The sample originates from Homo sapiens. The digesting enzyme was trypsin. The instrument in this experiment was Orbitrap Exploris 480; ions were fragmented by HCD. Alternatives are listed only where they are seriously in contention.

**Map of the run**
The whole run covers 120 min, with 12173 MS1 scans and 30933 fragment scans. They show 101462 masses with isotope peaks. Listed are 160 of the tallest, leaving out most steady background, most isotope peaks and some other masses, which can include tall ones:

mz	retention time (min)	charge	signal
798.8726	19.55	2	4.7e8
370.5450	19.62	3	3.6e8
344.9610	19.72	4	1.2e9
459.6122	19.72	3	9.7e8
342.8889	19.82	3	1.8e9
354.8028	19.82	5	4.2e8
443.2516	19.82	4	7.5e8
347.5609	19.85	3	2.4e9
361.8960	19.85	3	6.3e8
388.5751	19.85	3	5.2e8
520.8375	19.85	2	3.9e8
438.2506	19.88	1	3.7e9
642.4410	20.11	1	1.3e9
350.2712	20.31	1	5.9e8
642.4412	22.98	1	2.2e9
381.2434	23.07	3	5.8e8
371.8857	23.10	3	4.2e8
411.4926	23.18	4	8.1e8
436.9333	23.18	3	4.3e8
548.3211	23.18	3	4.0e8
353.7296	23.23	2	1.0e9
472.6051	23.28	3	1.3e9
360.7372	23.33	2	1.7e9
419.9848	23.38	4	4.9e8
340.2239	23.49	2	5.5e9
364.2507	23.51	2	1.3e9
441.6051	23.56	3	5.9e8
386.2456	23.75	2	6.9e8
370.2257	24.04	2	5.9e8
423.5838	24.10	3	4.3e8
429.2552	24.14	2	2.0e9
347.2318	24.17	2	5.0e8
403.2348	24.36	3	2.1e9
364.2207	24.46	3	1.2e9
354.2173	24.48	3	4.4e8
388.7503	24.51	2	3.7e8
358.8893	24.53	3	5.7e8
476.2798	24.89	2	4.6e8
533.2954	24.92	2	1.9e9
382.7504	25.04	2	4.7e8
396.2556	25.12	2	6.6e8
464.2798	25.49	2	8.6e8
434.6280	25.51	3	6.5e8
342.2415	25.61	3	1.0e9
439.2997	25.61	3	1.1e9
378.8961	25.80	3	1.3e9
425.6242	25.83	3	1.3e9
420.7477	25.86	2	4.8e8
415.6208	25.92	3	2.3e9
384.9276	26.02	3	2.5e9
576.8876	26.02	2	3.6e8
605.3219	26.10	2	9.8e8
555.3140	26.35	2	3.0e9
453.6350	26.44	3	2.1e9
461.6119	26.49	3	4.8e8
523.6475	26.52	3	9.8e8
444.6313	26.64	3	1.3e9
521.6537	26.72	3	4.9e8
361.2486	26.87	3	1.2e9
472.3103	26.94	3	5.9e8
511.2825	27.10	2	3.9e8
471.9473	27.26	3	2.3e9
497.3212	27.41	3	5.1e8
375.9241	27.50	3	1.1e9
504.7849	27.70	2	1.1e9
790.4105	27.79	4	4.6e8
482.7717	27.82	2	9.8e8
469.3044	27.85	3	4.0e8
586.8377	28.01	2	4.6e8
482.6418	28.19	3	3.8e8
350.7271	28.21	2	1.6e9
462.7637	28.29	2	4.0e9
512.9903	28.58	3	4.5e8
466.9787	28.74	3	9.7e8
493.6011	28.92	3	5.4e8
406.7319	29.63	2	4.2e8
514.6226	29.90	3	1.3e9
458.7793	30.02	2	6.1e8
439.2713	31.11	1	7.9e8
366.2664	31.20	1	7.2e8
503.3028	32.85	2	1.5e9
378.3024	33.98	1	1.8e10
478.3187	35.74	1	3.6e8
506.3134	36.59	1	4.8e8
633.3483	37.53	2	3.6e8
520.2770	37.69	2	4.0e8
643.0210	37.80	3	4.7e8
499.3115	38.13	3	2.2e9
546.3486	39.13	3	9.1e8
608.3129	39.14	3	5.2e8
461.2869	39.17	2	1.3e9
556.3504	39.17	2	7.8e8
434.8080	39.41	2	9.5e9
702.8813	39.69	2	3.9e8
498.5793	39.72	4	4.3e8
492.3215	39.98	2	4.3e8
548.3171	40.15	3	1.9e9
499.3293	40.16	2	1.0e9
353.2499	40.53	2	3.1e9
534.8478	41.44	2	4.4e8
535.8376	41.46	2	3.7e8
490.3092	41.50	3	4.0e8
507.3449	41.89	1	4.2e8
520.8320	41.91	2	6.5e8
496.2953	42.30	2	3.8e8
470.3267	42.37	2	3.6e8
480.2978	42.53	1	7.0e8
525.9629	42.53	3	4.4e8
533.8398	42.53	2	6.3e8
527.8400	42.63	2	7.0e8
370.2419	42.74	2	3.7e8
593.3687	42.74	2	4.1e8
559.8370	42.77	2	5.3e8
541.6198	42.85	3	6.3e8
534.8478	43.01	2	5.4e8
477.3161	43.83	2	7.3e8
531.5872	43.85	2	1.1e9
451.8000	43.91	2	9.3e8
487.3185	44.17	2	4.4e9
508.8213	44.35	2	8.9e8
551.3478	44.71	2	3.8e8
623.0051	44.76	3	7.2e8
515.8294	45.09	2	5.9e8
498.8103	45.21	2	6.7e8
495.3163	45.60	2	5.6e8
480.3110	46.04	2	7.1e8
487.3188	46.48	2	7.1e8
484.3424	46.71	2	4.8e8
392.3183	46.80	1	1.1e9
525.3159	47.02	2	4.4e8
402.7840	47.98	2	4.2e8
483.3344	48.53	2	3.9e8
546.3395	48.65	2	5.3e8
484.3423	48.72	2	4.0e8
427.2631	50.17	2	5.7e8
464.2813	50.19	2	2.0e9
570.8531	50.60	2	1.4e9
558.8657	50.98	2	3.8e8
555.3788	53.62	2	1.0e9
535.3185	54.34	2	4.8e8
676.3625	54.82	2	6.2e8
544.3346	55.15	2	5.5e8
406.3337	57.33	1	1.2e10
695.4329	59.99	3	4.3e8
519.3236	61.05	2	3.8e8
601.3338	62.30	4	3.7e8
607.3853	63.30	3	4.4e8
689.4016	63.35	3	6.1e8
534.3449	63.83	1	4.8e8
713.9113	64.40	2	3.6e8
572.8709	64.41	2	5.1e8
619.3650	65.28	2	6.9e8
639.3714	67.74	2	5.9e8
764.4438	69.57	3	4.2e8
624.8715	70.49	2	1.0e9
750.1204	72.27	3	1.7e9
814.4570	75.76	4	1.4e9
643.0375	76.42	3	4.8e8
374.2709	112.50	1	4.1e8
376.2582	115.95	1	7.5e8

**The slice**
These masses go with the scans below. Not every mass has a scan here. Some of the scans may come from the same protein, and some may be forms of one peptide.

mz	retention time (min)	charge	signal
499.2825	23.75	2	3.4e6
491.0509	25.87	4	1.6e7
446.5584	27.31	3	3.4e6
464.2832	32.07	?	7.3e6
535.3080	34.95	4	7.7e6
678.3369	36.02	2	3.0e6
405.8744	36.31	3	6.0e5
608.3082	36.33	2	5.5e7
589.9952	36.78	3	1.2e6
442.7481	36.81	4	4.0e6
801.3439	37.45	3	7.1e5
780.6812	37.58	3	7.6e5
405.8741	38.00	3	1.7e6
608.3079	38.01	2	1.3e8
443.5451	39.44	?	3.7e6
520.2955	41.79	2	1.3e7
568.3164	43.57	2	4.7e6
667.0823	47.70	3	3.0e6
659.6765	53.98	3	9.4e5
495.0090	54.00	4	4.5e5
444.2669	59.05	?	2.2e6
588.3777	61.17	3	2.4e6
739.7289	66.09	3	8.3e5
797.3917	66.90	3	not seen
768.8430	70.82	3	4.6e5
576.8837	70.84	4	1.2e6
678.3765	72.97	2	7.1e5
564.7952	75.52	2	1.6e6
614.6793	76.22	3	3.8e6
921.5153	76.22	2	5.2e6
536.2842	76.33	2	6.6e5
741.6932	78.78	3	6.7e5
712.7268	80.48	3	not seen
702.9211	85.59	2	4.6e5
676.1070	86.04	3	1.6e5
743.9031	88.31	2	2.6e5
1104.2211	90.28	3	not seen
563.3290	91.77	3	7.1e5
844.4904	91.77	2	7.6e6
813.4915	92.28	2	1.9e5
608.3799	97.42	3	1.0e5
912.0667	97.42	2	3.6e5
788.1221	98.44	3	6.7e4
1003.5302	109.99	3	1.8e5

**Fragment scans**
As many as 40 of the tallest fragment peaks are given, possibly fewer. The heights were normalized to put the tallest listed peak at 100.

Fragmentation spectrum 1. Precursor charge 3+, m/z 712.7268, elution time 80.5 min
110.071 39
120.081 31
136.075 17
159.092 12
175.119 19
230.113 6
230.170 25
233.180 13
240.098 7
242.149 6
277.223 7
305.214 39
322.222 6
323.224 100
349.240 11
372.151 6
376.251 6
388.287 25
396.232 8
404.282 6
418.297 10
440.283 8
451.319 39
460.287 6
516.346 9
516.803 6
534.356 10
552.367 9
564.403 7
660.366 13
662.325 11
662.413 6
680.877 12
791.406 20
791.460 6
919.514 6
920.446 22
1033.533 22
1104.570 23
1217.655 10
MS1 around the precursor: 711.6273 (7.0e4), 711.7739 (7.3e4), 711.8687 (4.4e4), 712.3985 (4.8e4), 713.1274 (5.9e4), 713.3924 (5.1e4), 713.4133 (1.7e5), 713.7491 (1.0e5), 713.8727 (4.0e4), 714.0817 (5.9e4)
Possible peptides:
1. K[+304.2071]TQEQLALEMAELTAR 60%
2. [+304.2071]-KTQEQLALEMAELTAR 40%
The doubt is over which residue is modified.
Peak annotations, taking the likeliest candidate:
* 175.119 = y1
* 305.214 = intact tag
* 396.232 = b4^2
* 460.287 = y4
* 516.346 = b2-H2O
* 516.803 = b6^2
* 534.356 = b2
* 660.366 = y6
* 662.413 = b3
* 791.406 = y7
* 791.460 = b4
* 919.514 = b5
* 920.446 = y8
* 1033.533 = y9
* 1104.570 = y10
* 1217.655 = y11

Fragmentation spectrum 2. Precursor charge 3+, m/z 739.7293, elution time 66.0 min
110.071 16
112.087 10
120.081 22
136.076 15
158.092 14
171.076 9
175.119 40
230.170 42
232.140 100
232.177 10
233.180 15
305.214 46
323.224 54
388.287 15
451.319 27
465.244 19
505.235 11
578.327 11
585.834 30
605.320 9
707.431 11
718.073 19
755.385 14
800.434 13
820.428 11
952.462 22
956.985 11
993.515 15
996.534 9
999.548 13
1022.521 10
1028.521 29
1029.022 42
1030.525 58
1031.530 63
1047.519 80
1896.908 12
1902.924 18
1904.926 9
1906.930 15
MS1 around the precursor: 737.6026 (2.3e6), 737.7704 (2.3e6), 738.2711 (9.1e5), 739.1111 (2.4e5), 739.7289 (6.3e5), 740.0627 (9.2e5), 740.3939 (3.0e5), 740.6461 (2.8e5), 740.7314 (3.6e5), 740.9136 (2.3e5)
Possible peptides:
1. [+304.2071]-C[+57.0215]IC[+57.0215]K[+304.2071]PGFQLASDGR 99%
Peak annotations:
* 112.087 = imm(R-NH3)
* 120.081 = imm(F)
* 158.092 = y1-NH3
* 175.119 = y1
* 232.140 = y2
* 305.214 = intact tag
* 465.244 = b1
* 505.235 = y5
* 578.327 = b2
* 585.834 = b4^2
* 800.434 = b8^2
* 820.428 = y12^2
* 993.515 = b12^2
* 1047.519 = y10

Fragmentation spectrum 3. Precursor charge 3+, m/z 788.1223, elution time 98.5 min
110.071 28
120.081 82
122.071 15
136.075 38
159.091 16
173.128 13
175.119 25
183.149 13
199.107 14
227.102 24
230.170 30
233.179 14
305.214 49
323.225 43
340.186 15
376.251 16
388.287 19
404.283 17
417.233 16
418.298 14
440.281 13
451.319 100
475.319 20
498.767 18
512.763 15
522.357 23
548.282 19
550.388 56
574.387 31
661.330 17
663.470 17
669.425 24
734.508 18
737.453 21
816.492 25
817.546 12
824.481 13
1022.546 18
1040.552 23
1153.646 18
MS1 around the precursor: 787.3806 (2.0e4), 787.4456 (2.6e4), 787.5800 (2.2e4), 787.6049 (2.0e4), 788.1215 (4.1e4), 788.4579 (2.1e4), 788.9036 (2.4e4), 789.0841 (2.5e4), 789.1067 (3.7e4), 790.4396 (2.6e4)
Possible peptides:
1. [+304.2071]-AVVYSN[+0.9840]TIQSIM[+15.9949]AIVK[+304.2071] 95%
Peak annotations:
* 136.075 = imm(Y)
* 305.214 = intact tag
* 376.251 = b1
* 451.319 = y1
* 475.319 = b2
* 550.388 = y2
* 574.387 = b3
* 663.470 = y3
* 734.508 = y4
* 737.453 = b4
* 817.546 = y5-CH4SO
* 824.481 = b5
* 1022.546 = b7-H2O
* 1040.552 = b7
* 1153.646 = b8

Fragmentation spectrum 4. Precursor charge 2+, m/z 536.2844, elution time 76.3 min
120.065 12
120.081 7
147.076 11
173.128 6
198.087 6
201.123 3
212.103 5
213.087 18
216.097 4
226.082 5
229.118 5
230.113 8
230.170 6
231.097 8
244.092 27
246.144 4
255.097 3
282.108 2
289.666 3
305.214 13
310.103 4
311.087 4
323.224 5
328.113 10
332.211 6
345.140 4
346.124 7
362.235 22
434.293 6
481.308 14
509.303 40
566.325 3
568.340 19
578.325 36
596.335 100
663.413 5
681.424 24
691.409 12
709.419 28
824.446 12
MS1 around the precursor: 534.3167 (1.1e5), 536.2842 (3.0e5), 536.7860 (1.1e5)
Possible peptides:
1. [+304.2071]-GFSLDQT 99%
Peak annotations:
* 120.065 = y1
* 120.081 = imm(F)
* 173.128 = int(SL-CO)
* 201.123 = int(SL)
* 216.097 = int(DQ-CO)
* 229.118 = int(LD)
* 230.113 = y2-H2O
* 231.097 = y2-NH3
* 244.092 = int(DQ)
* 305.214 = intact tag
* 345.140 = y3-H2O
* 346.124 = y3-NH3
* 362.235 = b1
* 481.308 = a2
* 509.303 = b2
* 568.340 = a3
* 578.325 = b3-H2O
* 596.335 = b3
* 681.424 = a4
* 691.409 = b4-H2O
* 709.419 = b4
* 824.446 = b5

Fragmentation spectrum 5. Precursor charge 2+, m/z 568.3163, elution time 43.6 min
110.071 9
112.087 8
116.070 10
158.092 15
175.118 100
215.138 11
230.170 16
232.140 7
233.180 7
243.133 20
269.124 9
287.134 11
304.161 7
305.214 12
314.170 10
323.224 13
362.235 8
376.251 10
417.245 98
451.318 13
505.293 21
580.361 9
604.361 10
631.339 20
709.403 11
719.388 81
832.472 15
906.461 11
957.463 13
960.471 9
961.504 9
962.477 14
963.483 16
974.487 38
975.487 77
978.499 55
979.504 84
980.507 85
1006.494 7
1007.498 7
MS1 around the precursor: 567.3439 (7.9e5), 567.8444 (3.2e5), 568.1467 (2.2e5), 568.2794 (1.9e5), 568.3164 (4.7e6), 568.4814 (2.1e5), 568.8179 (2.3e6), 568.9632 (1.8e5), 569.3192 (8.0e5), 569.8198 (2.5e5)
Possible peptides:
1. [+304.2071]-AEVDLER 90%
Peak annotations:
* 112.087 = imm(R-NH3)
* 158.092 = y1-NH3
* 175.118 = y1
* 215.138 = int(LE-CO)
* 243.133 = int(LE)
* 287.134 = y2-NH3
* 304.161 = y2
* 305.214 = intact tag
* 376.251 = b1
* 417.245 = y3
* 505.293 = b2
* 604.361 = b3
* 631.339 = y5
* 719.388 = b4
* 832.472 = b5
* 961.504 = b6

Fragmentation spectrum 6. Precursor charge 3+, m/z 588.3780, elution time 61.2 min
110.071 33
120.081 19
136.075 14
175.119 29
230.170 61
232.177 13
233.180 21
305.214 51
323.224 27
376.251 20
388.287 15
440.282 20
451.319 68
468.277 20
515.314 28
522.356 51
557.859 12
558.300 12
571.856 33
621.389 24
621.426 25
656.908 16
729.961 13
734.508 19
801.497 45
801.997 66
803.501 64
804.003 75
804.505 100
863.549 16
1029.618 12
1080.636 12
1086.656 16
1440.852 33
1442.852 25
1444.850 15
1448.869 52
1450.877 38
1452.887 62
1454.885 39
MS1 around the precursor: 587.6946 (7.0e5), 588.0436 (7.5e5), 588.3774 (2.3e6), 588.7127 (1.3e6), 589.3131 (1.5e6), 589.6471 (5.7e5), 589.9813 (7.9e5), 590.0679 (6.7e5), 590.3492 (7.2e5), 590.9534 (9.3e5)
Possible peptides:
1. [+304.2071]-YK[+304.2071]ELVAK[+304.2071] 99%
Peak annotations:
* 136.075 = imm(Y)
* 305.214 = intact tag
* 440.282 = a1
* 451.319 = y1
* 468.277 = b1
* 515.314 = b3^2
* 522.356 = y2
* 571.856 = b4^2
* 621.389 = b5^2
* 621.426 = y3
* 656.908 = b6^2
* 734.508 = y4
* 863.549 = y5
* 1029.618 = b3

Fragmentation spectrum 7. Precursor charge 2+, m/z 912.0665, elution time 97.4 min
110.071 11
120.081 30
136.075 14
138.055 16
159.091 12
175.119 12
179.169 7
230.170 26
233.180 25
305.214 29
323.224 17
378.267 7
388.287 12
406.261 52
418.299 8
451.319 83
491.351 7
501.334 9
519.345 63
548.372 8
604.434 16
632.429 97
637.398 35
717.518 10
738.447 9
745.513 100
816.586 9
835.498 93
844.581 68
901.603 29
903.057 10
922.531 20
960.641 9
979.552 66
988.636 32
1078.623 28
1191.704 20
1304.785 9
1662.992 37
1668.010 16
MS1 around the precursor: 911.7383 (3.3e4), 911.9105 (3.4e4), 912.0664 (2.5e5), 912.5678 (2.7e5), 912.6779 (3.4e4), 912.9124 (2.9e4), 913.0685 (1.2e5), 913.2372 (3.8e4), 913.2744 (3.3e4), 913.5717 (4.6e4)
Possible peptides:
1. [+304.2071]-TLLLVGSPTWK[+304.2071] 99%
Peak annotations:
* 159.091 = imm(W)
* 305.214 = intact tag
* 378.267 = a1
* 406.261 = b1
* 451.319 = y1
* 491.351 = a2
* 501.334 = b2-H2O
* 519.345 = b2
* 604.434 = a3
* 632.429 = b3
* 637.398 = y2
* 717.518 = a4
* 738.447 = y3
* 745.513 = b4
* 816.586 = a5
* 835.498 = y4
* 844.581 = b5
* 901.603 = b6
* 903.057 = prec-H2O^2
* 922.531 = y5
* 960.641 = a7
* 979.552 = y6
* 988.636 = b7
* 1078.623 = y7
* 1191.704 = y8
* 1304.785 = y9

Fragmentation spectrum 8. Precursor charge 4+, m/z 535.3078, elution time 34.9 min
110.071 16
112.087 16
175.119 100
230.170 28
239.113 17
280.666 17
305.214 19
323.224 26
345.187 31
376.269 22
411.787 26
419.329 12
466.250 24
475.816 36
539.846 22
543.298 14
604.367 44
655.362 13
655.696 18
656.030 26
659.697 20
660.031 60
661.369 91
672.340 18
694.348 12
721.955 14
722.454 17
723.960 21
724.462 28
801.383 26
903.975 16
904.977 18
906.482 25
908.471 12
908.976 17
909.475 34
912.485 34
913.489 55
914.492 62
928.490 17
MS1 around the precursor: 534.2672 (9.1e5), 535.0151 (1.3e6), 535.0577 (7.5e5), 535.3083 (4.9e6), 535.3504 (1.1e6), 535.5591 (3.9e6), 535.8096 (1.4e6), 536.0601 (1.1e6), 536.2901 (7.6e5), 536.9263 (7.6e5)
Possible peptides: no confident match

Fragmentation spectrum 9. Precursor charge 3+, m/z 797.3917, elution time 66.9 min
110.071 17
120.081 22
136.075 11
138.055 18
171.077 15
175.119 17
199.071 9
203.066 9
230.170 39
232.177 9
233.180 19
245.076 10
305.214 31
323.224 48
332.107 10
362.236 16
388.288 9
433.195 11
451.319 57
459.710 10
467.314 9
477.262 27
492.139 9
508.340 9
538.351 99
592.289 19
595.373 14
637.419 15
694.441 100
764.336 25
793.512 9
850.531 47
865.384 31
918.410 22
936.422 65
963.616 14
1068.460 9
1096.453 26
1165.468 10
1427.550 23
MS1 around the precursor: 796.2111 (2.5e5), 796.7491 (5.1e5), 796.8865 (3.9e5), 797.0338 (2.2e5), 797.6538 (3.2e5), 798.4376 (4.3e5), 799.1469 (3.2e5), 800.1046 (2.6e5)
Possible peptides:
1. [+304.2071]-GDN[+0.9840]GDTAC[+57.0215]SN[+0.9840]EIGVGVSK[+304.2071] 99%
Peak annotations:
* 203.066 = int(SN[+0.9840])
* 245.076 = int(N[+0.9840]E)
* 305.214 = intact tag
* 332.107 = int(SN[+0.9840]E)
* 362.236 = b1
* 451.319 = y1
* 477.262 = b2
* 492.139 = int(C[+57.0215]SN[+0.9840]E)
* 538.351 = y2
* 592.289 = b3
* 637.419 = y3
* 694.441 = y4
* 764.336 = b5
* 793.512 = y5
* 850.531 = y6
* 865.384 = b6
* 918.410 = b7-H2O
* 936.422 = b7
* 963.616 = y7
* 1068.460 = a8
* 1096.453 = b8
* 1165.468 = b9-H2O
* 1427.550 = b11

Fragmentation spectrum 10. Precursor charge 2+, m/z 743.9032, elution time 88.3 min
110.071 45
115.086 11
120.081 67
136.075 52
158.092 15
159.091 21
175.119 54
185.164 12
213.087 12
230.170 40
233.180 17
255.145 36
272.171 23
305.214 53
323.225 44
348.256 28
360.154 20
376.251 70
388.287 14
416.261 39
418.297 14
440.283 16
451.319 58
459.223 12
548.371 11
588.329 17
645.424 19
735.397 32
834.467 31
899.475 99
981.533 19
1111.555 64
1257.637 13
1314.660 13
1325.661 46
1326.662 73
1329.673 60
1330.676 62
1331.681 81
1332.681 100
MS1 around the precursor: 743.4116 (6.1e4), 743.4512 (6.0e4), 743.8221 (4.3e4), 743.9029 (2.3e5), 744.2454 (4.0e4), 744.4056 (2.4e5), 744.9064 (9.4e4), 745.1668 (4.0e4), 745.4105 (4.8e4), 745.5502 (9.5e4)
Possible peptides:
1. [+304.2071]-APDFVFYAPR 99%
Peak annotations:
* 120.081 = imm(F)
* 136.075 = imm(Y)
* 158.092 = y1-NH3
* 175.119 = y1
* 213.087 = int(PD)
* 255.145 = y2-NH3
* 272.171 = y2
* 305.214 = intact tag
* 348.256 = a1
* 360.154 = int(PDF)
* 376.251 = b1
* 459.223 = int(PDFV)
* 588.329 = b3
* 735.397 = b4
* 834.467 = b5
* 899.475 = y7
* 981.533 = b6
* 1111.555 = y9

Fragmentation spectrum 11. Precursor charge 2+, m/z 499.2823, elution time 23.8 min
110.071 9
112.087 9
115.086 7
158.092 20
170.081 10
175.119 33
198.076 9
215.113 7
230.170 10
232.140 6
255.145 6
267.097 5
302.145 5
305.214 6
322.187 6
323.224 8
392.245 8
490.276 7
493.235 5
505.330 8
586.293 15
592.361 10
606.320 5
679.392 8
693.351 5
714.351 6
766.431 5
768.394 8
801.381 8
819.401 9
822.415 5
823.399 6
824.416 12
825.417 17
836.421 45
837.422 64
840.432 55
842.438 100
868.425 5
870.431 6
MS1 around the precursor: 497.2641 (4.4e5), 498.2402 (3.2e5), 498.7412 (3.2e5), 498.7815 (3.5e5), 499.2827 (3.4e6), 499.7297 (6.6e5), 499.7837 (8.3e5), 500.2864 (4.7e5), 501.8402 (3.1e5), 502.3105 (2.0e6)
Possible peptides:
1. [+304.2071]-SLSSSGR 99%
Peak annotations:
* 112.087 = imm(R-NH3)
* 158.092 = y1-NH3
* 175.119 = y1
* 215.113 = y2-NH3
* 232.140 = y2
* 302.145 = y3-NH3
* 305.214 = intact tag
* 392.245 = b1
* 490.276 = prec-H2O^2
* 493.235 = y5
* 505.330 = b2
* 592.361 = b3
* 606.320 = y6
* 679.392 = b4
* 766.431 = b5

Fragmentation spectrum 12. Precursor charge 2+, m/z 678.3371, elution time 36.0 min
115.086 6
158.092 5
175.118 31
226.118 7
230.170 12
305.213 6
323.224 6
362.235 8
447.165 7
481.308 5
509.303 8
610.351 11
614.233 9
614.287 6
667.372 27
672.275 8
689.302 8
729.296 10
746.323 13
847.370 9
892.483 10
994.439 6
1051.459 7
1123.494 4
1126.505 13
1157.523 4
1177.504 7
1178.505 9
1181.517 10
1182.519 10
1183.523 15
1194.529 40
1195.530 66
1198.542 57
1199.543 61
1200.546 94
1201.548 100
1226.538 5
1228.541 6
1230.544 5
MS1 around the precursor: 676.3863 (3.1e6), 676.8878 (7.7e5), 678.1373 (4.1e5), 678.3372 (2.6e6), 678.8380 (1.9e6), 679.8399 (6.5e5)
Possible peptides:
1. [+304.2071]-GFTGPQC[+57.0215]ER 99%
Peak annotations:
* 158.092 = y1-NH3
* 175.118 = y1
* 305.213 = intact tag
* 362.235 = b1
* 447.165 = y3-NH3
* 481.308 = a2
* 509.303 = b2
* 610.351 = b3
* 667.372 = b4
* 672.275 = y5-NH3
* 689.302 = y5
* 729.296 = y6-NH3
* 746.323 = y6
* 847.370 = y7
* 892.483 = b6
* 994.439 = y8

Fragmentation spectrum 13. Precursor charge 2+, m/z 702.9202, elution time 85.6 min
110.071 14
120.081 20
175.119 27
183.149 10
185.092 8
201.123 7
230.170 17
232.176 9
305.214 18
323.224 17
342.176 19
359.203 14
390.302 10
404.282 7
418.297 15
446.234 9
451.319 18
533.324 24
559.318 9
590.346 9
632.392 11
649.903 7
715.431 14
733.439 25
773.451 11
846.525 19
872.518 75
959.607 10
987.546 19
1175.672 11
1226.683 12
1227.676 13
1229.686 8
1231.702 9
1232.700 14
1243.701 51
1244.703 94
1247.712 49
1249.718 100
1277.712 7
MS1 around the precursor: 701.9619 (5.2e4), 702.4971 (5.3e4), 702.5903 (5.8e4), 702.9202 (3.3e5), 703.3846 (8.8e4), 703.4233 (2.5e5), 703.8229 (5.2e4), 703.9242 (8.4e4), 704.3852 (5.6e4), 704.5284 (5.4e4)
Possible peptides:
1. [+304.2071]-LDVTILSPSR 99%
Peak annotations:
* 175.119 = y1
* 305.214 = intact tag
* 342.176 = y3-NH3
* 359.203 = y3
* 390.302 = a1
* 418.297 = b1
* 446.234 = y4
* 533.324 = b2
* 559.318 = y5
* 632.392 = b3
* 715.431 = b4-H2O
* 733.439 = b4
* 773.451 = y7
* 846.525 = b5
* 872.518 = y8
* 959.607 = b6
* 987.546 = y9

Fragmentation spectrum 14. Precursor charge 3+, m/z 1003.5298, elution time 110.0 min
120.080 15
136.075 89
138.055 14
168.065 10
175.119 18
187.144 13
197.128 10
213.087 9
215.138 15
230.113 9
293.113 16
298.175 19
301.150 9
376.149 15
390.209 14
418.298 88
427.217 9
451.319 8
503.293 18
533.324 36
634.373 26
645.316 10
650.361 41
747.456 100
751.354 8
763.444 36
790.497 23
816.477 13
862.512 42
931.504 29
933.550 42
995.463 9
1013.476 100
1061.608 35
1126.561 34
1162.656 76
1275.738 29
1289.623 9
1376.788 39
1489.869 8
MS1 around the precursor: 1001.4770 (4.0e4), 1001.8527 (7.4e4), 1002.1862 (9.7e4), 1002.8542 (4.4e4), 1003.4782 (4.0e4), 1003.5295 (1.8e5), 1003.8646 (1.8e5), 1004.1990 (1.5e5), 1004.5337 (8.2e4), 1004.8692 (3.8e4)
Possible peptides:
1. [+304.2071]-LDTLC[+47.9847]DLYETLTITQAVIFINTR 85%
Peak annotations:
* 120.080 = imm(F)
* 136.075 = imm(Y)
* 175.119 = y1
* 187.144 = int(TL-CO)
* 197.128 = int(TL-H2O)
* 215.138 = int(TL)
* 230.113 = int(TQ)
* 293.113 = int(YE)
* 301.150 = int(TQA)
* 390.209 = y3
* 418.298 = b1
* 503.293 = y4
* 533.324 = b2
* 634.373 = b3
* 650.361 = y5
* 747.456 = b4
* 763.444 = y6
* 862.512 = y7
* 933.550 = y8
* 995.463 = b6-H2O
* 1013.476 = b6
* 1061.608 = y9
* 1126.561 = b7
* 1162.656 = y10
* 1275.738 = y11
* 1289.623 = b8
* 1376.788 = y12
* 1489.869 = y13

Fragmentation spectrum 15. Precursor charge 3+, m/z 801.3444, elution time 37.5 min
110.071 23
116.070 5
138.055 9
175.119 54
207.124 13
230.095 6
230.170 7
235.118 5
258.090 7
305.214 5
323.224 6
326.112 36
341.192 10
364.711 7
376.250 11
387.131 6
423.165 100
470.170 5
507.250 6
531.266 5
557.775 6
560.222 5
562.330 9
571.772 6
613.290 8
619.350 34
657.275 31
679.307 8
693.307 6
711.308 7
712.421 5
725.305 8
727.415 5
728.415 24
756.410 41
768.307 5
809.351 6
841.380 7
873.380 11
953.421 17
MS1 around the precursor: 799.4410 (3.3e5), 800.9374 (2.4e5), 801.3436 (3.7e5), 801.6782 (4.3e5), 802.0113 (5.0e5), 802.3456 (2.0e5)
Possible peptides:
1. [+304.2071]-AWGHPC[+57.0215]EM[+15.9949]C[+57.0215]PAQPHPC[+47.9847]R 90%
Peak annotations:
* 110.071 = imm(H)
* 175.119 = y1
* 207.124 = int(HP-CO)
* 230.095 = int(PC[+57.0215]-CO)
* 235.118 = int(HP)
* 258.090 = int(PC[+57.0215])
* 305.214 = intact tag
* 326.112 = y2
* 376.250 = b1
* 387.131 = int(PC[+57.0215]E)
* 423.165 = y3
* 507.250 = b6^2
* 531.266 = int(PAQPH)
* 560.222 = y4
* 562.330 = b2
* 571.772 = b7^2
* 619.350 = b3
* 657.275 = y5
* 725.305 = b9^2
* 728.415 = a4
* 756.410 = b4
* 768.307 = y6-NH3
* 809.351 = b11^2
* 873.380 = b12^2
* 953.421 = y8

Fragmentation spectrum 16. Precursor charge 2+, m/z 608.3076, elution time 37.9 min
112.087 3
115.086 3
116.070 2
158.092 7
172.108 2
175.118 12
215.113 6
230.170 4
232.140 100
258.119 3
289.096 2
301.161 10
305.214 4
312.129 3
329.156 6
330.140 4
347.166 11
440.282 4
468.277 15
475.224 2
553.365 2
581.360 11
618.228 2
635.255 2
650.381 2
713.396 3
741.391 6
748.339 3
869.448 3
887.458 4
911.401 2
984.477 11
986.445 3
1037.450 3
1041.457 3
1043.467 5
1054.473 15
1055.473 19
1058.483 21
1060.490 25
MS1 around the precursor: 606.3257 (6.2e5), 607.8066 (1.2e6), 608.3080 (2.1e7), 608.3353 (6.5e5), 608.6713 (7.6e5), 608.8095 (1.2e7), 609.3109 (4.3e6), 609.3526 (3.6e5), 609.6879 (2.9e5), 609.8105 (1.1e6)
Possible peptides:
1. [+304.2071]-YLC[+57.0215]QN[+0.9840]GR 99%
Peak annotations:
* 112.087 = imm(R-NH3)
* 158.092 = y1-NH3
* 175.118 = y1
* 215.113 = y2-NH3
* 232.140 = y2
* 289.096 = int(C[+57.0215]Q)
* 305.214 = intact tag
* 329.156 = y3-H2O
* 330.140 = y3-NH3
* 347.166 = y3
* 440.282 = a1
* 468.277 = b1
* 475.224 = y4
* 553.365 = a2
* 581.360 = b2
* 618.228 = y5-NH3
* 635.255 = y5
* 713.396 = a3
* 741.391 = b3
* 748.339 = y6
* 869.448 = b4
* 984.477 = b5

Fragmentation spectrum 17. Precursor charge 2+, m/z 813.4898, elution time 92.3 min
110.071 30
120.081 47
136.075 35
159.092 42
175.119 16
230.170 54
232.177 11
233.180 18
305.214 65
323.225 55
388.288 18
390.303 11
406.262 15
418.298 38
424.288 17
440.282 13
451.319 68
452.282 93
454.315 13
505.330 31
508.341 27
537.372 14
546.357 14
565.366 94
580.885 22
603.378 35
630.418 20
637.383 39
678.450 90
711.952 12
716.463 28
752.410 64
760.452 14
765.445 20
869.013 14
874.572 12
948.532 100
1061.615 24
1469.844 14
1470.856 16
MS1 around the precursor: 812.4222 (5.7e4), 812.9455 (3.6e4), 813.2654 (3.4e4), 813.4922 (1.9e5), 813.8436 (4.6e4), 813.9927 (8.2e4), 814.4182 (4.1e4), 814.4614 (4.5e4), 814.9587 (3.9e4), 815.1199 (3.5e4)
Possible peptides:
1. [+304.2071]-FILPVN[+0.9840]EGK[+304.2071] 99%
Peak annotations:
* 120.081 = imm(F)
* 305.214 = intact tag
* 424.288 = a1
* 451.319 = y1
* 452.282 = b1
* 508.341 = y2
* 537.372 = a2
* 565.366 = b2
* 637.383 = y3
* 678.450 = b3
* 752.410 = y4
* 874.572 = b5
* 948.532 = y6
* 1061.615 = y7

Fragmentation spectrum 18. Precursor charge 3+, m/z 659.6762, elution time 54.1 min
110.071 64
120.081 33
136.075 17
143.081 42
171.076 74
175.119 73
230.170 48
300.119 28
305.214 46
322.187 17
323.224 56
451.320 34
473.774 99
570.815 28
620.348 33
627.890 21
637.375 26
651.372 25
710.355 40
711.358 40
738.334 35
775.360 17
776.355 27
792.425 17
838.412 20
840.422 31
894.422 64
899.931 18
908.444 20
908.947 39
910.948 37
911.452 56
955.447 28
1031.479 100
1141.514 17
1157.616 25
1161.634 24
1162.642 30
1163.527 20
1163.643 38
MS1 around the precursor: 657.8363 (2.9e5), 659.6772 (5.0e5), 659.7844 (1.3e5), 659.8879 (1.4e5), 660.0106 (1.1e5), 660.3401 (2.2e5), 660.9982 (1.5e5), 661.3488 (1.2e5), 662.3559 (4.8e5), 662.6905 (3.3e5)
Possible peptides:
1. [+304.2071]-RLWADHGVQAC[+57.0215]FGR 90%
Peak annotations:
* 110.071 = imm(H)
* 120.081 = imm(F)
* 175.119 = y1
* 305.214 = intact tag
* 473.774 = b5^2
* 570.815 = b7^2
* 620.348 = b8^2
* 738.334 = y6
* 894.422 = y8
* 1031.479 = y9

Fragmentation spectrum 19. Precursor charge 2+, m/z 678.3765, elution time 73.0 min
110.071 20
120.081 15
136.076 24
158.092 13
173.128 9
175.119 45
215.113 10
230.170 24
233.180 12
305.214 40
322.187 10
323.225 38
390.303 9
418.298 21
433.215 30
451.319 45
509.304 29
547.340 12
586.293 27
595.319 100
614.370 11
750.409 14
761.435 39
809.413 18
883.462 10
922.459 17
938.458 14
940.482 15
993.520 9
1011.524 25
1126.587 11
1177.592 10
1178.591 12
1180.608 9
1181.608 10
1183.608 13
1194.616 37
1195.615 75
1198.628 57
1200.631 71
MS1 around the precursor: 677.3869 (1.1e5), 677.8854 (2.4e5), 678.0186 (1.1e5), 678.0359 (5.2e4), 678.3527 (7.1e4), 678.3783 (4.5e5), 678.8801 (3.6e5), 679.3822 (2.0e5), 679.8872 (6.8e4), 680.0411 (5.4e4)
Possible peptides:
1. [+304.2071]-LEVDYSIGR 99%
Peak annotations:
* 136.076 = imm(Y)
* 158.092 = y1-NH3
* 175.119 = y1
* 215.113 = y2-NH3
* 305.214 = intact tag
* 390.303 = a1
* 418.298 = b1
* 547.340 = b2
* 595.319 = y5
* 761.435 = b4
* 809.413 = y7
* 938.458 = y8
* 993.520 = b6-H2O
* 1011.524 = b6

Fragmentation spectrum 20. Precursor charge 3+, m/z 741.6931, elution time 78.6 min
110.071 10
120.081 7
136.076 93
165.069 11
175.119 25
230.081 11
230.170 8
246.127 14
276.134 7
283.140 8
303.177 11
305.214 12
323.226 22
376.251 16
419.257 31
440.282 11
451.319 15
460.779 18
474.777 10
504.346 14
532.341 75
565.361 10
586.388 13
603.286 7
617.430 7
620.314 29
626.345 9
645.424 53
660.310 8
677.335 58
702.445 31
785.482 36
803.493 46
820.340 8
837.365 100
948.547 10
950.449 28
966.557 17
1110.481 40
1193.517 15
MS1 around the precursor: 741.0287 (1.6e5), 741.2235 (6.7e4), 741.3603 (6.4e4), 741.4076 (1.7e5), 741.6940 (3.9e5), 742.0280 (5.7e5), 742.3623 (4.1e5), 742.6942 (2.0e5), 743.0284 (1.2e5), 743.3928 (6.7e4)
Possible peptides:
1. [+304.2071]-NLIGTYM[+15.9949]C[+57.0215]IC[+57.0215]GPGYQR 99%
Peak annotations:
* 136.076 = imm(Y)
* 175.119 = y1
* 303.177 = y2
* 305.214 = intact tag
* 419.257 = b1
* 504.346 = a2
* 532.341 = b2
* 603.286 = y5-NH3
* 617.430 = a3
* 620.314 = y5
* 645.424 = b3
* 660.310 = y6-NH3
* 677.335 = y6
* 702.445 = b4
* 785.482 = b5-H2O
* 803.493 = b5
* 820.340 = y7-NH3
* 837.365 = y7
* 948.547 = b6-H2O
* 950.449 = y8
* 966.557 = b6
* 1110.481 = y9
* 1193.517 = y10-CH4SO

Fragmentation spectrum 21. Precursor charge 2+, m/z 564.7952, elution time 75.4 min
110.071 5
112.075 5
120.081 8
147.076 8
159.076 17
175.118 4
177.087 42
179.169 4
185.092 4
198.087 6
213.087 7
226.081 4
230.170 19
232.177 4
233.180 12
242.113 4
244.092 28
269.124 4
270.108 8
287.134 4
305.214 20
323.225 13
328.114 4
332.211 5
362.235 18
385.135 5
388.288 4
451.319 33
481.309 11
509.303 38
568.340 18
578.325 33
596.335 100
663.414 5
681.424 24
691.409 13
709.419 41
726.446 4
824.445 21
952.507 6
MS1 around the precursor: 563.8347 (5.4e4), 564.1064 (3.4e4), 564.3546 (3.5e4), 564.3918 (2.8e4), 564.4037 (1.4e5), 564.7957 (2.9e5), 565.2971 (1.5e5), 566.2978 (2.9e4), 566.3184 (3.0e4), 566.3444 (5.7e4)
Against scan 4, the neutral mass is about 57.02 Da heavier. Recurring here: scan 4's b1, b2, b3, b4 and b5. Moved by the same mass: scan 4's y1 to 177.087 (y2 here).
Possible peptides:
1. [+304.2071]-GFSLDQTG 99%
Peak annotations:
* 120.081 = imm(F)
* 159.076 = y2-H2O
* 177.087 = y2
* 244.092 = int(DQ)
* 287.134 = y3-H2O
* 305.214 = intact tag
* 362.235 = b1
* 481.309 = a2
* 509.303 = b2
* 568.340 = a3
* 578.325 = b3-H2O
* 596.335 = b3
* 681.424 = a4
* 691.409 = b4-H2O
* 709.419 = b4
* 824.445 = b5
* 952.507 = b6

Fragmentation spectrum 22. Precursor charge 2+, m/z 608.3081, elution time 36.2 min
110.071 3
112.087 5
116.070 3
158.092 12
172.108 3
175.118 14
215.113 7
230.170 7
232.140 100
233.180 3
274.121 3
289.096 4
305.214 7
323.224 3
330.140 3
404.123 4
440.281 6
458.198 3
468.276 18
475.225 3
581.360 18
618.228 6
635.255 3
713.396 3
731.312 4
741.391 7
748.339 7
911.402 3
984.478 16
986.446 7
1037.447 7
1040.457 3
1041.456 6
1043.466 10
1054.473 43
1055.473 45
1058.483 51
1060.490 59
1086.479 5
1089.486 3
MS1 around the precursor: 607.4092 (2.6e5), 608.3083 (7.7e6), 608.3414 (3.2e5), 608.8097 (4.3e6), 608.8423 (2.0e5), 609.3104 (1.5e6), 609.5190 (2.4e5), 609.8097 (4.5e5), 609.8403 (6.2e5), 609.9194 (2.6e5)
Same precursor as scan 16, but 2 min earlier. The peaks in common include that scan's b2, b3, b5, y1, y2, y4, y5 and y6.
Possible peptides:
1. [+304.2071]-YLC[+57.0215]QN[+0.9840]GR 99%
Peak annotations:
* 112.087 = imm(R-NH3)
* 158.092 = y1-NH3
* 175.118 = y1
* 215.113 = y2-NH3
* 232.140 = y2
* 274.121 = int(LC[+57.0215])
* 289.096 = int(C[+57.0215]Q)
* 305.214 = intact tag
* 330.140 = y3-NH3
* 404.123 = int(C[+57.0215]QN[+0.9840])
* 440.281 = a1
* 458.198 = y4-NH3
* 468.276 = b1
* 475.225 = y4
* 581.360 = b2
* 618.228 = y5-NH3
* 635.255 = y5
* 713.396 = a3
* 731.312 = y6-NH3
* 741.391 = b3
* 748.339 = y6
* 984.478 = b5

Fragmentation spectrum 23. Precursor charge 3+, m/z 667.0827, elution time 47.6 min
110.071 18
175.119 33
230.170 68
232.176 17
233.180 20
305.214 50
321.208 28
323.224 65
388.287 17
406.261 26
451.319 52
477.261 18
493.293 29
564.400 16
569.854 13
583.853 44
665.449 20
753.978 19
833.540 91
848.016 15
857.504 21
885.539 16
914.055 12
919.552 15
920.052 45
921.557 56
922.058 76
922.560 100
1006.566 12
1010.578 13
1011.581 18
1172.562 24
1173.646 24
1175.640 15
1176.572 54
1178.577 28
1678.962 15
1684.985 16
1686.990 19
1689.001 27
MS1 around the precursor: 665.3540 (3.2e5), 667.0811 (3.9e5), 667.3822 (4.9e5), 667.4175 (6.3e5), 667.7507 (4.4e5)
Possible peptides:
1. [+304.2071]-TSPSGK[+304.2071]PATLK[+304.2071] 99%
Peak annotations:
* 305.214 = intact tag
* 406.261 = b1
* 451.319 = y1
* 493.293 = b2
* 564.400 = y2
* 583.853 = b6^2
* 665.449 = y3
* 753.978 = y9^2
* 833.540 = y5

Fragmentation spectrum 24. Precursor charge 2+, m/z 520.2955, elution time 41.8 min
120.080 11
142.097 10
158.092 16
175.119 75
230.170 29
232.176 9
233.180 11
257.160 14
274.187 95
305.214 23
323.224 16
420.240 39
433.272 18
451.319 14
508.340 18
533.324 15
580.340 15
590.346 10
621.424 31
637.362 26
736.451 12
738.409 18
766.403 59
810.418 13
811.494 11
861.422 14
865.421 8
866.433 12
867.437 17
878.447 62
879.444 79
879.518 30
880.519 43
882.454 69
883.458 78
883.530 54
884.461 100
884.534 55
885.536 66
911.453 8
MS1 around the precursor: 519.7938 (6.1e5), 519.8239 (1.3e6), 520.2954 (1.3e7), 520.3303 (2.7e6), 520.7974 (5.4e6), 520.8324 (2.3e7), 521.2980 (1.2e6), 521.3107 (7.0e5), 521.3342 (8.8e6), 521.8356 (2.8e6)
Possible peptides:
1. [+304.2071]-GAFGEVR 99%
Peak annotations:
* 120.080 = imm(F)
* 158.092 = y1-NH3
* 175.119 = y1
* 257.160 = y2-NH3
* 274.187 = y2
* 305.214 = intact tag
* 433.272 = b2
* 580.340 = b3
* 637.362 = b4
* 738.409 = a5
* 766.403 = b5

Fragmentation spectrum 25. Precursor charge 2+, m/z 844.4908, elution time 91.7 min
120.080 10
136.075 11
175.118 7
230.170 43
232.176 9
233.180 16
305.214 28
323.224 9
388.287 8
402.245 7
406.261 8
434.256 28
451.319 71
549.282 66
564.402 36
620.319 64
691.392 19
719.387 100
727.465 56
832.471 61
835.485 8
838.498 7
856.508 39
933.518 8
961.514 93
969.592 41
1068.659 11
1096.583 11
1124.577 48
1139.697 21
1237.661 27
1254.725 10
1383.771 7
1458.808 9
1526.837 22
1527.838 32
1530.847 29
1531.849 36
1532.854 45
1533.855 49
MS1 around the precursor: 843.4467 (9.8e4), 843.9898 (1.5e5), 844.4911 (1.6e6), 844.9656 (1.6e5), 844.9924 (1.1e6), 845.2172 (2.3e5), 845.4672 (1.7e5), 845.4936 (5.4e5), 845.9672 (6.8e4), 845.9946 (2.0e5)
Possible peptides:
1. [+304.2071]-EDAVLEYLK[+304.2071] 99%
Peak annotations:
* 136.075 = imm(Y)
* 305.214 = intact tag
* 406.261 = a1
* 434.256 = b1
* 451.319 = y1
* 549.282 = b2
* 564.402 = y2
* 620.319 = b3
* 691.392 = a4
* 719.387 = b4
* 727.465 = y3
* 832.471 = b5
* 835.485 = prec-H2O^2
* 838.498 = y4-H2O
* 856.508 = y4
* 933.518 = a6
* 961.514 = b6
* 969.592 = y5
* 1068.659 = y6
* 1096.583 = a7
* 1124.577 = b7
* 1139.697 = y7
* 1237.661 = b8
* 1254.725 = y8

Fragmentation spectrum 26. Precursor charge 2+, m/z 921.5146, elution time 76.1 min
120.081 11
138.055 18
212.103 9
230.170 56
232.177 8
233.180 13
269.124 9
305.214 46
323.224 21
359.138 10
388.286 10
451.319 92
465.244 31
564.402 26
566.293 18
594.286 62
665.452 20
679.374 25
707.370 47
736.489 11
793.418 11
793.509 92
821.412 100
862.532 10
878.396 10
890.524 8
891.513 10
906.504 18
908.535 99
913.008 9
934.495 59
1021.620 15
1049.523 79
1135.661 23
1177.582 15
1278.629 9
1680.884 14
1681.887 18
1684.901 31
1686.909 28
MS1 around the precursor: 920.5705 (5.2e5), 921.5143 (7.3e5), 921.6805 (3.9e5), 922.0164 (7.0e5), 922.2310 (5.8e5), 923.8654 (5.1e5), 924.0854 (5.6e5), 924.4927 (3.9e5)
Possible peptides:
1. [+304.2071]-C[+57.0215]EININ[+0.9840]GATLK[+304.2071] 99%
Peak annotations:
* 305.214 = intact tag
* 451.319 = y1
* 465.244 = b1
* 564.402 = y2
* 566.293 = a2
* 594.286 = b2
* 665.452 = y3
* 679.374 = a3
* 707.370 = b3
* 736.489 = y4
* 793.418 = a4
* 793.509 = y5
* 821.412 = b4
* 890.524 = y6-H2O
* 891.513 = y6-NH3
* 906.504 = a5
* 908.535 = y6
* 913.008 = prec-NH3^2
* 934.495 = b5
* 1021.620 = y7
* 1049.523 = b6
* 1135.661 = y8
* 1177.582 = b8
* 1278.629 = b9

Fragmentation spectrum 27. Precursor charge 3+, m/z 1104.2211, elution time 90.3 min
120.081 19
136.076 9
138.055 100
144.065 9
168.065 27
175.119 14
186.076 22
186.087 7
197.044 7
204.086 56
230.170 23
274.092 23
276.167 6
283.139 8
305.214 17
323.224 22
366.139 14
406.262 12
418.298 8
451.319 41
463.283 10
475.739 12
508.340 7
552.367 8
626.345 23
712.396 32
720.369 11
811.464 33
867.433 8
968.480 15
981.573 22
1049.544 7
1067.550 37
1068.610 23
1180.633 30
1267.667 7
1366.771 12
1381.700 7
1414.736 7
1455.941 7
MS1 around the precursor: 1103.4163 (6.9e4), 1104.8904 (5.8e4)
Possible peptides:
1. [+304.2071]-TGPC[+57.0215]FTVISNQM[+15.9949]C[+57.0215]QGQLSGIVC[+57.0215]TK[+304.2071] 99%
Peak annotations:
* 120.081 = imm(F)
* 186.087 = int(QG)
* 305.214 = intact tag
* 406.262 = b1
* 451.319 = y1
* 463.283 = b2
* 552.367 = y2
* 712.396 = y3
* 720.369 = b4
* 811.464 = y4
* 867.433 = b5
* 968.480 = b6
* 981.573 = y6
* 1049.544 = b7-H2O
* 1067.550 = b7
* 1068.610 = y7
* 1180.633 = b8
* 1267.667 = b9
* 1366.771 = y10
* 1381.700 = b10

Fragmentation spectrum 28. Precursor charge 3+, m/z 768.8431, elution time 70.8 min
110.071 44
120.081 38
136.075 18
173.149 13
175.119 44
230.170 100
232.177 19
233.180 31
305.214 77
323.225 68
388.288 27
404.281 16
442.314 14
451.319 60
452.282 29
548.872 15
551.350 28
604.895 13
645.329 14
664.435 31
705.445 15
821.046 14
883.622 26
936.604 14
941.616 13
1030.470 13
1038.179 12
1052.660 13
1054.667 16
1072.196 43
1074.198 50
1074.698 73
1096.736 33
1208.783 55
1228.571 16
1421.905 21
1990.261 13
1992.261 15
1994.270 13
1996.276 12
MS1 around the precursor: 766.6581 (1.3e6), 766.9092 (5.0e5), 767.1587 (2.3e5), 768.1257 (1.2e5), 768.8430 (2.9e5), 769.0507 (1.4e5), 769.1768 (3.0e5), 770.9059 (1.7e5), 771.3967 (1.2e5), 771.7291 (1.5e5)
Possible peptides:
1. [+304.2071]-FVIK[+304.2071]PIDK[+304.2071]K[+304.2071] 99%
Peak annotations:
* 120.081 = imm(F)
* 305.214 = intact tag
* 442.314 = y2^2
* 451.319 = y1
* 452.282 = b1
* 548.872 = b4^2
* 551.350 = b2
* 604.895 = y5^2
* 664.435 = b3
* 821.046 = y6^2
* 883.622 = y2
* 1096.736 = b4
* 1208.783 = y5
* 1421.905 = b7

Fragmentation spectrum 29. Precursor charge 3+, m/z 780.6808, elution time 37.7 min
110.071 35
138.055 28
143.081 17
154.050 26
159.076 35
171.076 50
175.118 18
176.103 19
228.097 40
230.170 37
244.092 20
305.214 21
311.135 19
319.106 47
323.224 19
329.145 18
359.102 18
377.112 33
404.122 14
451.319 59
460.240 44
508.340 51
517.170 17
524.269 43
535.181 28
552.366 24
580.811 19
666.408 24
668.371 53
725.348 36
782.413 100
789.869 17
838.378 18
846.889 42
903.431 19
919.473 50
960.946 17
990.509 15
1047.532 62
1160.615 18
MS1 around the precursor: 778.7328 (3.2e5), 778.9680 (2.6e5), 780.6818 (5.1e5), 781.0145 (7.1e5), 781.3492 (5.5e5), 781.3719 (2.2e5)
Possible peptides:
1. TGC[+57.0215]TDINEC[+57.0215]EIGAHNC[+57.0215]GK[+304.2071] 99%
Peak annotations:
* 110.071 = imm(H)
* 159.076 = b2
* 244.092 = int(NE)
* 305.214 = intact tag
* 319.106 = b3
* 359.102 = int(C[+57.0215]TD-H2O)
* 377.112 = int(C[+57.0215]TD)
* 404.122 = int(NEC[+57.0215])
* 451.319 = y1
* 460.240 = y5^2
* 508.340 = y2
* 517.170 = b5-H2O
* 524.269 = y7^2
* 535.181 = b5
* 580.811 = y8^2
* 668.371 = y3
* 725.348 = y10^2
* 782.413 = y4
* 789.869 = y11^2
* 838.378 = y12-NH3^2
* 846.889 = y12^2
* 903.431 = y13^2
* 919.473 = y5
* 960.946 = y14^2
* 990.509 = y6
* 1047.532 = y7
* 1160.615 = y8

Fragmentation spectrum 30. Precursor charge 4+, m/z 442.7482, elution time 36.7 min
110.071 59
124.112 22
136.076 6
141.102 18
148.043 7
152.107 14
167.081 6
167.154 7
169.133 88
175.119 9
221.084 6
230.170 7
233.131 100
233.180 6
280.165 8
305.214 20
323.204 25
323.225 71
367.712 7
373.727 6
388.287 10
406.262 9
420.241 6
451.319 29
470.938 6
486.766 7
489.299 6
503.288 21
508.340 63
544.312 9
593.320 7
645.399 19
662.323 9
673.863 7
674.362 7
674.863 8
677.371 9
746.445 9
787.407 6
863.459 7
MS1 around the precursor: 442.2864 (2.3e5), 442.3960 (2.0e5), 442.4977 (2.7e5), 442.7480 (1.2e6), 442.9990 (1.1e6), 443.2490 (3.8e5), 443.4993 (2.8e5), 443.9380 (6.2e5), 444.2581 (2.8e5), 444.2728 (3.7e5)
Possible peptides:
1. [+304.2071]-M[+15.9949]IPSLC[+57.0215]THGK[+304.2071] 90%
Peak annotations:
* 110.071 = imm(H)
* 305.214 = intact tag
* 323.204 = y3^2
* 373.727 = y4^2
* 451.319 = y1
* 508.340 = y2
* 593.320 = y8-H2O^2
* 645.399 = y3
* 746.445 = y4

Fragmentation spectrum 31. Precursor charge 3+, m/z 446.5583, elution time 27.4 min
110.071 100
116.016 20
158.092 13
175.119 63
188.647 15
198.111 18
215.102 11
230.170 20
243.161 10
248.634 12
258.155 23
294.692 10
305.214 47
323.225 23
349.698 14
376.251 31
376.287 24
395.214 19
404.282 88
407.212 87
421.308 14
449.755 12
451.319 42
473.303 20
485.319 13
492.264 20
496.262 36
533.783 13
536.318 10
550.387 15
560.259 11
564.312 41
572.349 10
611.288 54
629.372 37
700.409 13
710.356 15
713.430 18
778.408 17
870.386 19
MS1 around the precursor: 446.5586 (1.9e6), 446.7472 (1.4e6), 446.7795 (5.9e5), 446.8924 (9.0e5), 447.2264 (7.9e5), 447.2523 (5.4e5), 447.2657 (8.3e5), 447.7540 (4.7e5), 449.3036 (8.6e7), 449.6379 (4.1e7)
Possible peptides:
1. [+304.2071]-VC[+57.0215]VDTHM[+15.9949]R 99%
Peak annotations:
* 110.071 = imm(H)
* 158.092 = y1-NH3
* 175.119 = y1
* 258.155 = y2-CH4SO
* 305.214 = intact tag
* 376.287 = a1
* 395.214 = y3-CH4SO
* 404.282 = b1
* 496.262 = y4-CH4SO
* 536.318 = a2
* 560.259 = y4
* 564.312 = b2
* 611.288 = y5-CH4SO
* 710.356 = y6-CH4SO
* 778.408 = b4
* 870.386 = y7-CH4SO

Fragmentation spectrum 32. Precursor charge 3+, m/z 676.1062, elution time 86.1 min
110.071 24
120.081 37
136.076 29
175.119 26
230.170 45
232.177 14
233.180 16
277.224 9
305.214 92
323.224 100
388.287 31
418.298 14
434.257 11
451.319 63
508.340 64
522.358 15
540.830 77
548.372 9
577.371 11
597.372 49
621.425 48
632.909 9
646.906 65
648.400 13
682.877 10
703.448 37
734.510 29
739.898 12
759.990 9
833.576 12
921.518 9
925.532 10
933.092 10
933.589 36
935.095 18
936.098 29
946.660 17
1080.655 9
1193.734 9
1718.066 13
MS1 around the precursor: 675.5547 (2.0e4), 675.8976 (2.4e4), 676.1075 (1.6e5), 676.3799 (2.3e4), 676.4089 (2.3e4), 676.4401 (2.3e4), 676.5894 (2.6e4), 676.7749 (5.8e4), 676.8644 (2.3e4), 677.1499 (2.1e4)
Possible peptides:
1. [+304.2071]-EK[+304.2071]VDLVLLGK[+304.2071] 99%
Peak annotations:
* 305.214 = intact tag
* 434.257 = b1
* 451.319 = y1
* 508.340 = y2
* 540.830 = b4^2
* 597.372 = b5^2
* 621.425 = y3
* 646.906 = b6^2
* 703.448 = b7^2
* 734.510 = y4
* 759.990 = b8^2
* 833.576 = y5
* 946.660 = y6
* 1080.655 = b4
* 1193.734 = b5

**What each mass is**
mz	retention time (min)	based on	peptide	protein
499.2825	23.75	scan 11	[+304.2071]-SLSSSGR	FBN1
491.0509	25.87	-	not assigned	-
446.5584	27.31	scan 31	[+304.2071]-VC[+57.0215]VDTHM[+15.9949]R	FBN1 (or a close relative)
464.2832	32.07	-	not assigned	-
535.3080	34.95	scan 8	not assigned	-
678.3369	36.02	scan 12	[+304.2071]-GFTGPQC[+57.0215]ER	FBN1 (or a close relative)
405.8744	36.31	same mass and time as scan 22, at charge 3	[+304.2071]-YLC[+57.0215]QN[+0.9840]GR	FBN1
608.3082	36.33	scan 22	[+304.2071]-YLC[+57.0215]QN[+0.9840]GR	FBN1
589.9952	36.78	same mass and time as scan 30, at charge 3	[+304.2071]-M[+15.9949]IPSLC[+57.0215]THGK[+304.2071]	FBN1
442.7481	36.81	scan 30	[+304.2071]-M[+15.9949]IPSLC[+57.0215]THGK[+304.2071]	FBN1
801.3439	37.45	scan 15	[+304.2071]-AWGHPC[+57.0215]EM[+15.9949]C[+57.0215]PAQPHPC[+47.9847]R	FBN1
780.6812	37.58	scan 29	TGC[+57.0215]TDINEC[+57.0215]EIGAHNC[+57.0215]GK[+304.2071]	FBN1
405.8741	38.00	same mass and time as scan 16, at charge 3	[+304.2071]-YLC[+57.0215]QN[+0.9840]GR	FBN1
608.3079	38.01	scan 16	[+304.2071]-YLC[+57.0215]QN[+0.9840]GR	FBN1
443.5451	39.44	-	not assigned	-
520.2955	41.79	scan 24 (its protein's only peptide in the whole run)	[+304.2071]-GAFGEVR	STK38 (or a close relative) (rests on one peptide)
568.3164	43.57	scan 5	[+304.2071]-AEVDLER	GMPR (or a close relative)
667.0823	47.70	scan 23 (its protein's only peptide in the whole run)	[+304.2071]-TSPSGK[+304.2071]PATLK[+304.2071]	APEX1 (rests on one peptide)
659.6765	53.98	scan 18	[+304.2071]-RLWADHGVQAC[+57.0215]FGR	GNAI2
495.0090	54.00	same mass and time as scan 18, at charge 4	[+304.2071]-RLWADHGVQAC[+57.0215]FGR	GNAI2
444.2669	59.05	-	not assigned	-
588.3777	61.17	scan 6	[+304.2071]-YK[+304.2071]ELVAK[+304.2071]	HNMT
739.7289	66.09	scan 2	[+304.2071]-C[+57.0215]IC[+57.0215]K[+304.2071]PGFQLASDGR	FBN1
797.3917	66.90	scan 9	[+304.2071]-GDN[+0.9840]GDTAC[+57.0215]SN[+0.9840]EIGVGVSK[+304.2071]	FBN1
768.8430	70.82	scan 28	[+304.2071]-FVIK[+304.2071]PIDK[+304.2071]K[+304.2071]	MSN (or a close relative)
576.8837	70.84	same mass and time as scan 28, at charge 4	[+304.2071]-FVIK[+304.2071]PIDK[+304.2071]K[+304.2071]	MSN (or a close relative)
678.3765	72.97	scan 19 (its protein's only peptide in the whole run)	[+304.2071]-LEVDYSIGR	COPS7A (rests on one peptide)
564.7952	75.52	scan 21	[+304.2071]-GFSLDQTG	FBN1
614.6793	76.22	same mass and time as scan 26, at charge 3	[+304.2071]-C[+57.0215]EININ[+0.9840]GATLK[+304.2071]	FBN1
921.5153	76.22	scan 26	[+304.2071]-C[+57.0215]EININ[+0.9840]GATLK[+304.2071]	FBN1
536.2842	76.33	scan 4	[+304.2071]-GFSLDQT	FBN1
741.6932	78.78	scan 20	[+304.2071]-NLIGTYM[+15.9949]C[+57.0215]IC[+57.0215]GPGYQR	FBN1
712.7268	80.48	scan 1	K[+304.2071]TQEQLALEMAELTAR (site uncertain)	MSN
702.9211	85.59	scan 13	[+304.2071]-LDVTILSPSR	FLNB
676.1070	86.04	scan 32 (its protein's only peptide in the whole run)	[+304.2071]-EK[+304.2071]VDLVLLGK[+304.2071]	ETFB (rests on one peptide)
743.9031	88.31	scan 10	[+304.2071]-APDFVFYAPR	MSN (or a close relative)
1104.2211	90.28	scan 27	[+304.2071]-TGPC[+57.0215]FTVISNQM[+15.9949]C[+57.0215]QGQLSGIVC[+57.0215]TK[+304.2071]	FBN1
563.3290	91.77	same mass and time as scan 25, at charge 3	[+304.2071]-EDAVLEYLK[+304.2071]	MSN
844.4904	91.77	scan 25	[+304.2071]-EDAVLEYLK[+304.2071]	MSN
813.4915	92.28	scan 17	[+304.2071]-FILPVN[+0.9840]EGK[+304.2071]	SBDS
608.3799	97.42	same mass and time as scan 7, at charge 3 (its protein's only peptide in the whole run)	[+304.2071]-TLLLVGSPTWK[+304.2071]	GPLD1 (rests on one peptide)
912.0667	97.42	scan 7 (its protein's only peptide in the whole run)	[+304.2071]-TLLLVGSPTWK[+304.2071]	GPLD1 (rests on one peptide)
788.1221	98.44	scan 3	[+304.2071]-AVVYSN[+0.9840]TIQSIM[+15.9949]AIVK[+304.2071]	GNAI2
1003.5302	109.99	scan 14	[+304.2071]-LDTLC[+47.9847]DLYETLTITQAVIFINTR	EIF4A1 (or a close relative)

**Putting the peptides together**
- Scans 1, 10, 25 and 28: 4 peptides of Moesin (MSN, P26038). These scans cover residues 185-193, 255-273 and 412-427 of its 577 residues. 2 of the peptides could also come from a close relative.
- Scans 2, 4, 9, 11, 12, 15, 16, 20, 21, 22, 26, 27, 29, 30 and 31: 14 peptides of Fibrillin-1 (FBN1, P35555). These scans cover residues 171-179, 183-206, 216-232, 458-464, 596-609, 651-658, 862-872, 1034-1043, 1318-1335, 1542-1559, 2045-2051, 2267-2282 and 2555-2562 of its 2871 residues. 2 of the peptides could also come from a close relative.
- Scans 3 and 18: 2 peptides of Guanine nucleotide-binding protein G(i) subunit alpha-2 (GNAI2, P04899). These scans cover residues 71-86 and 130-143 of its 355 residues.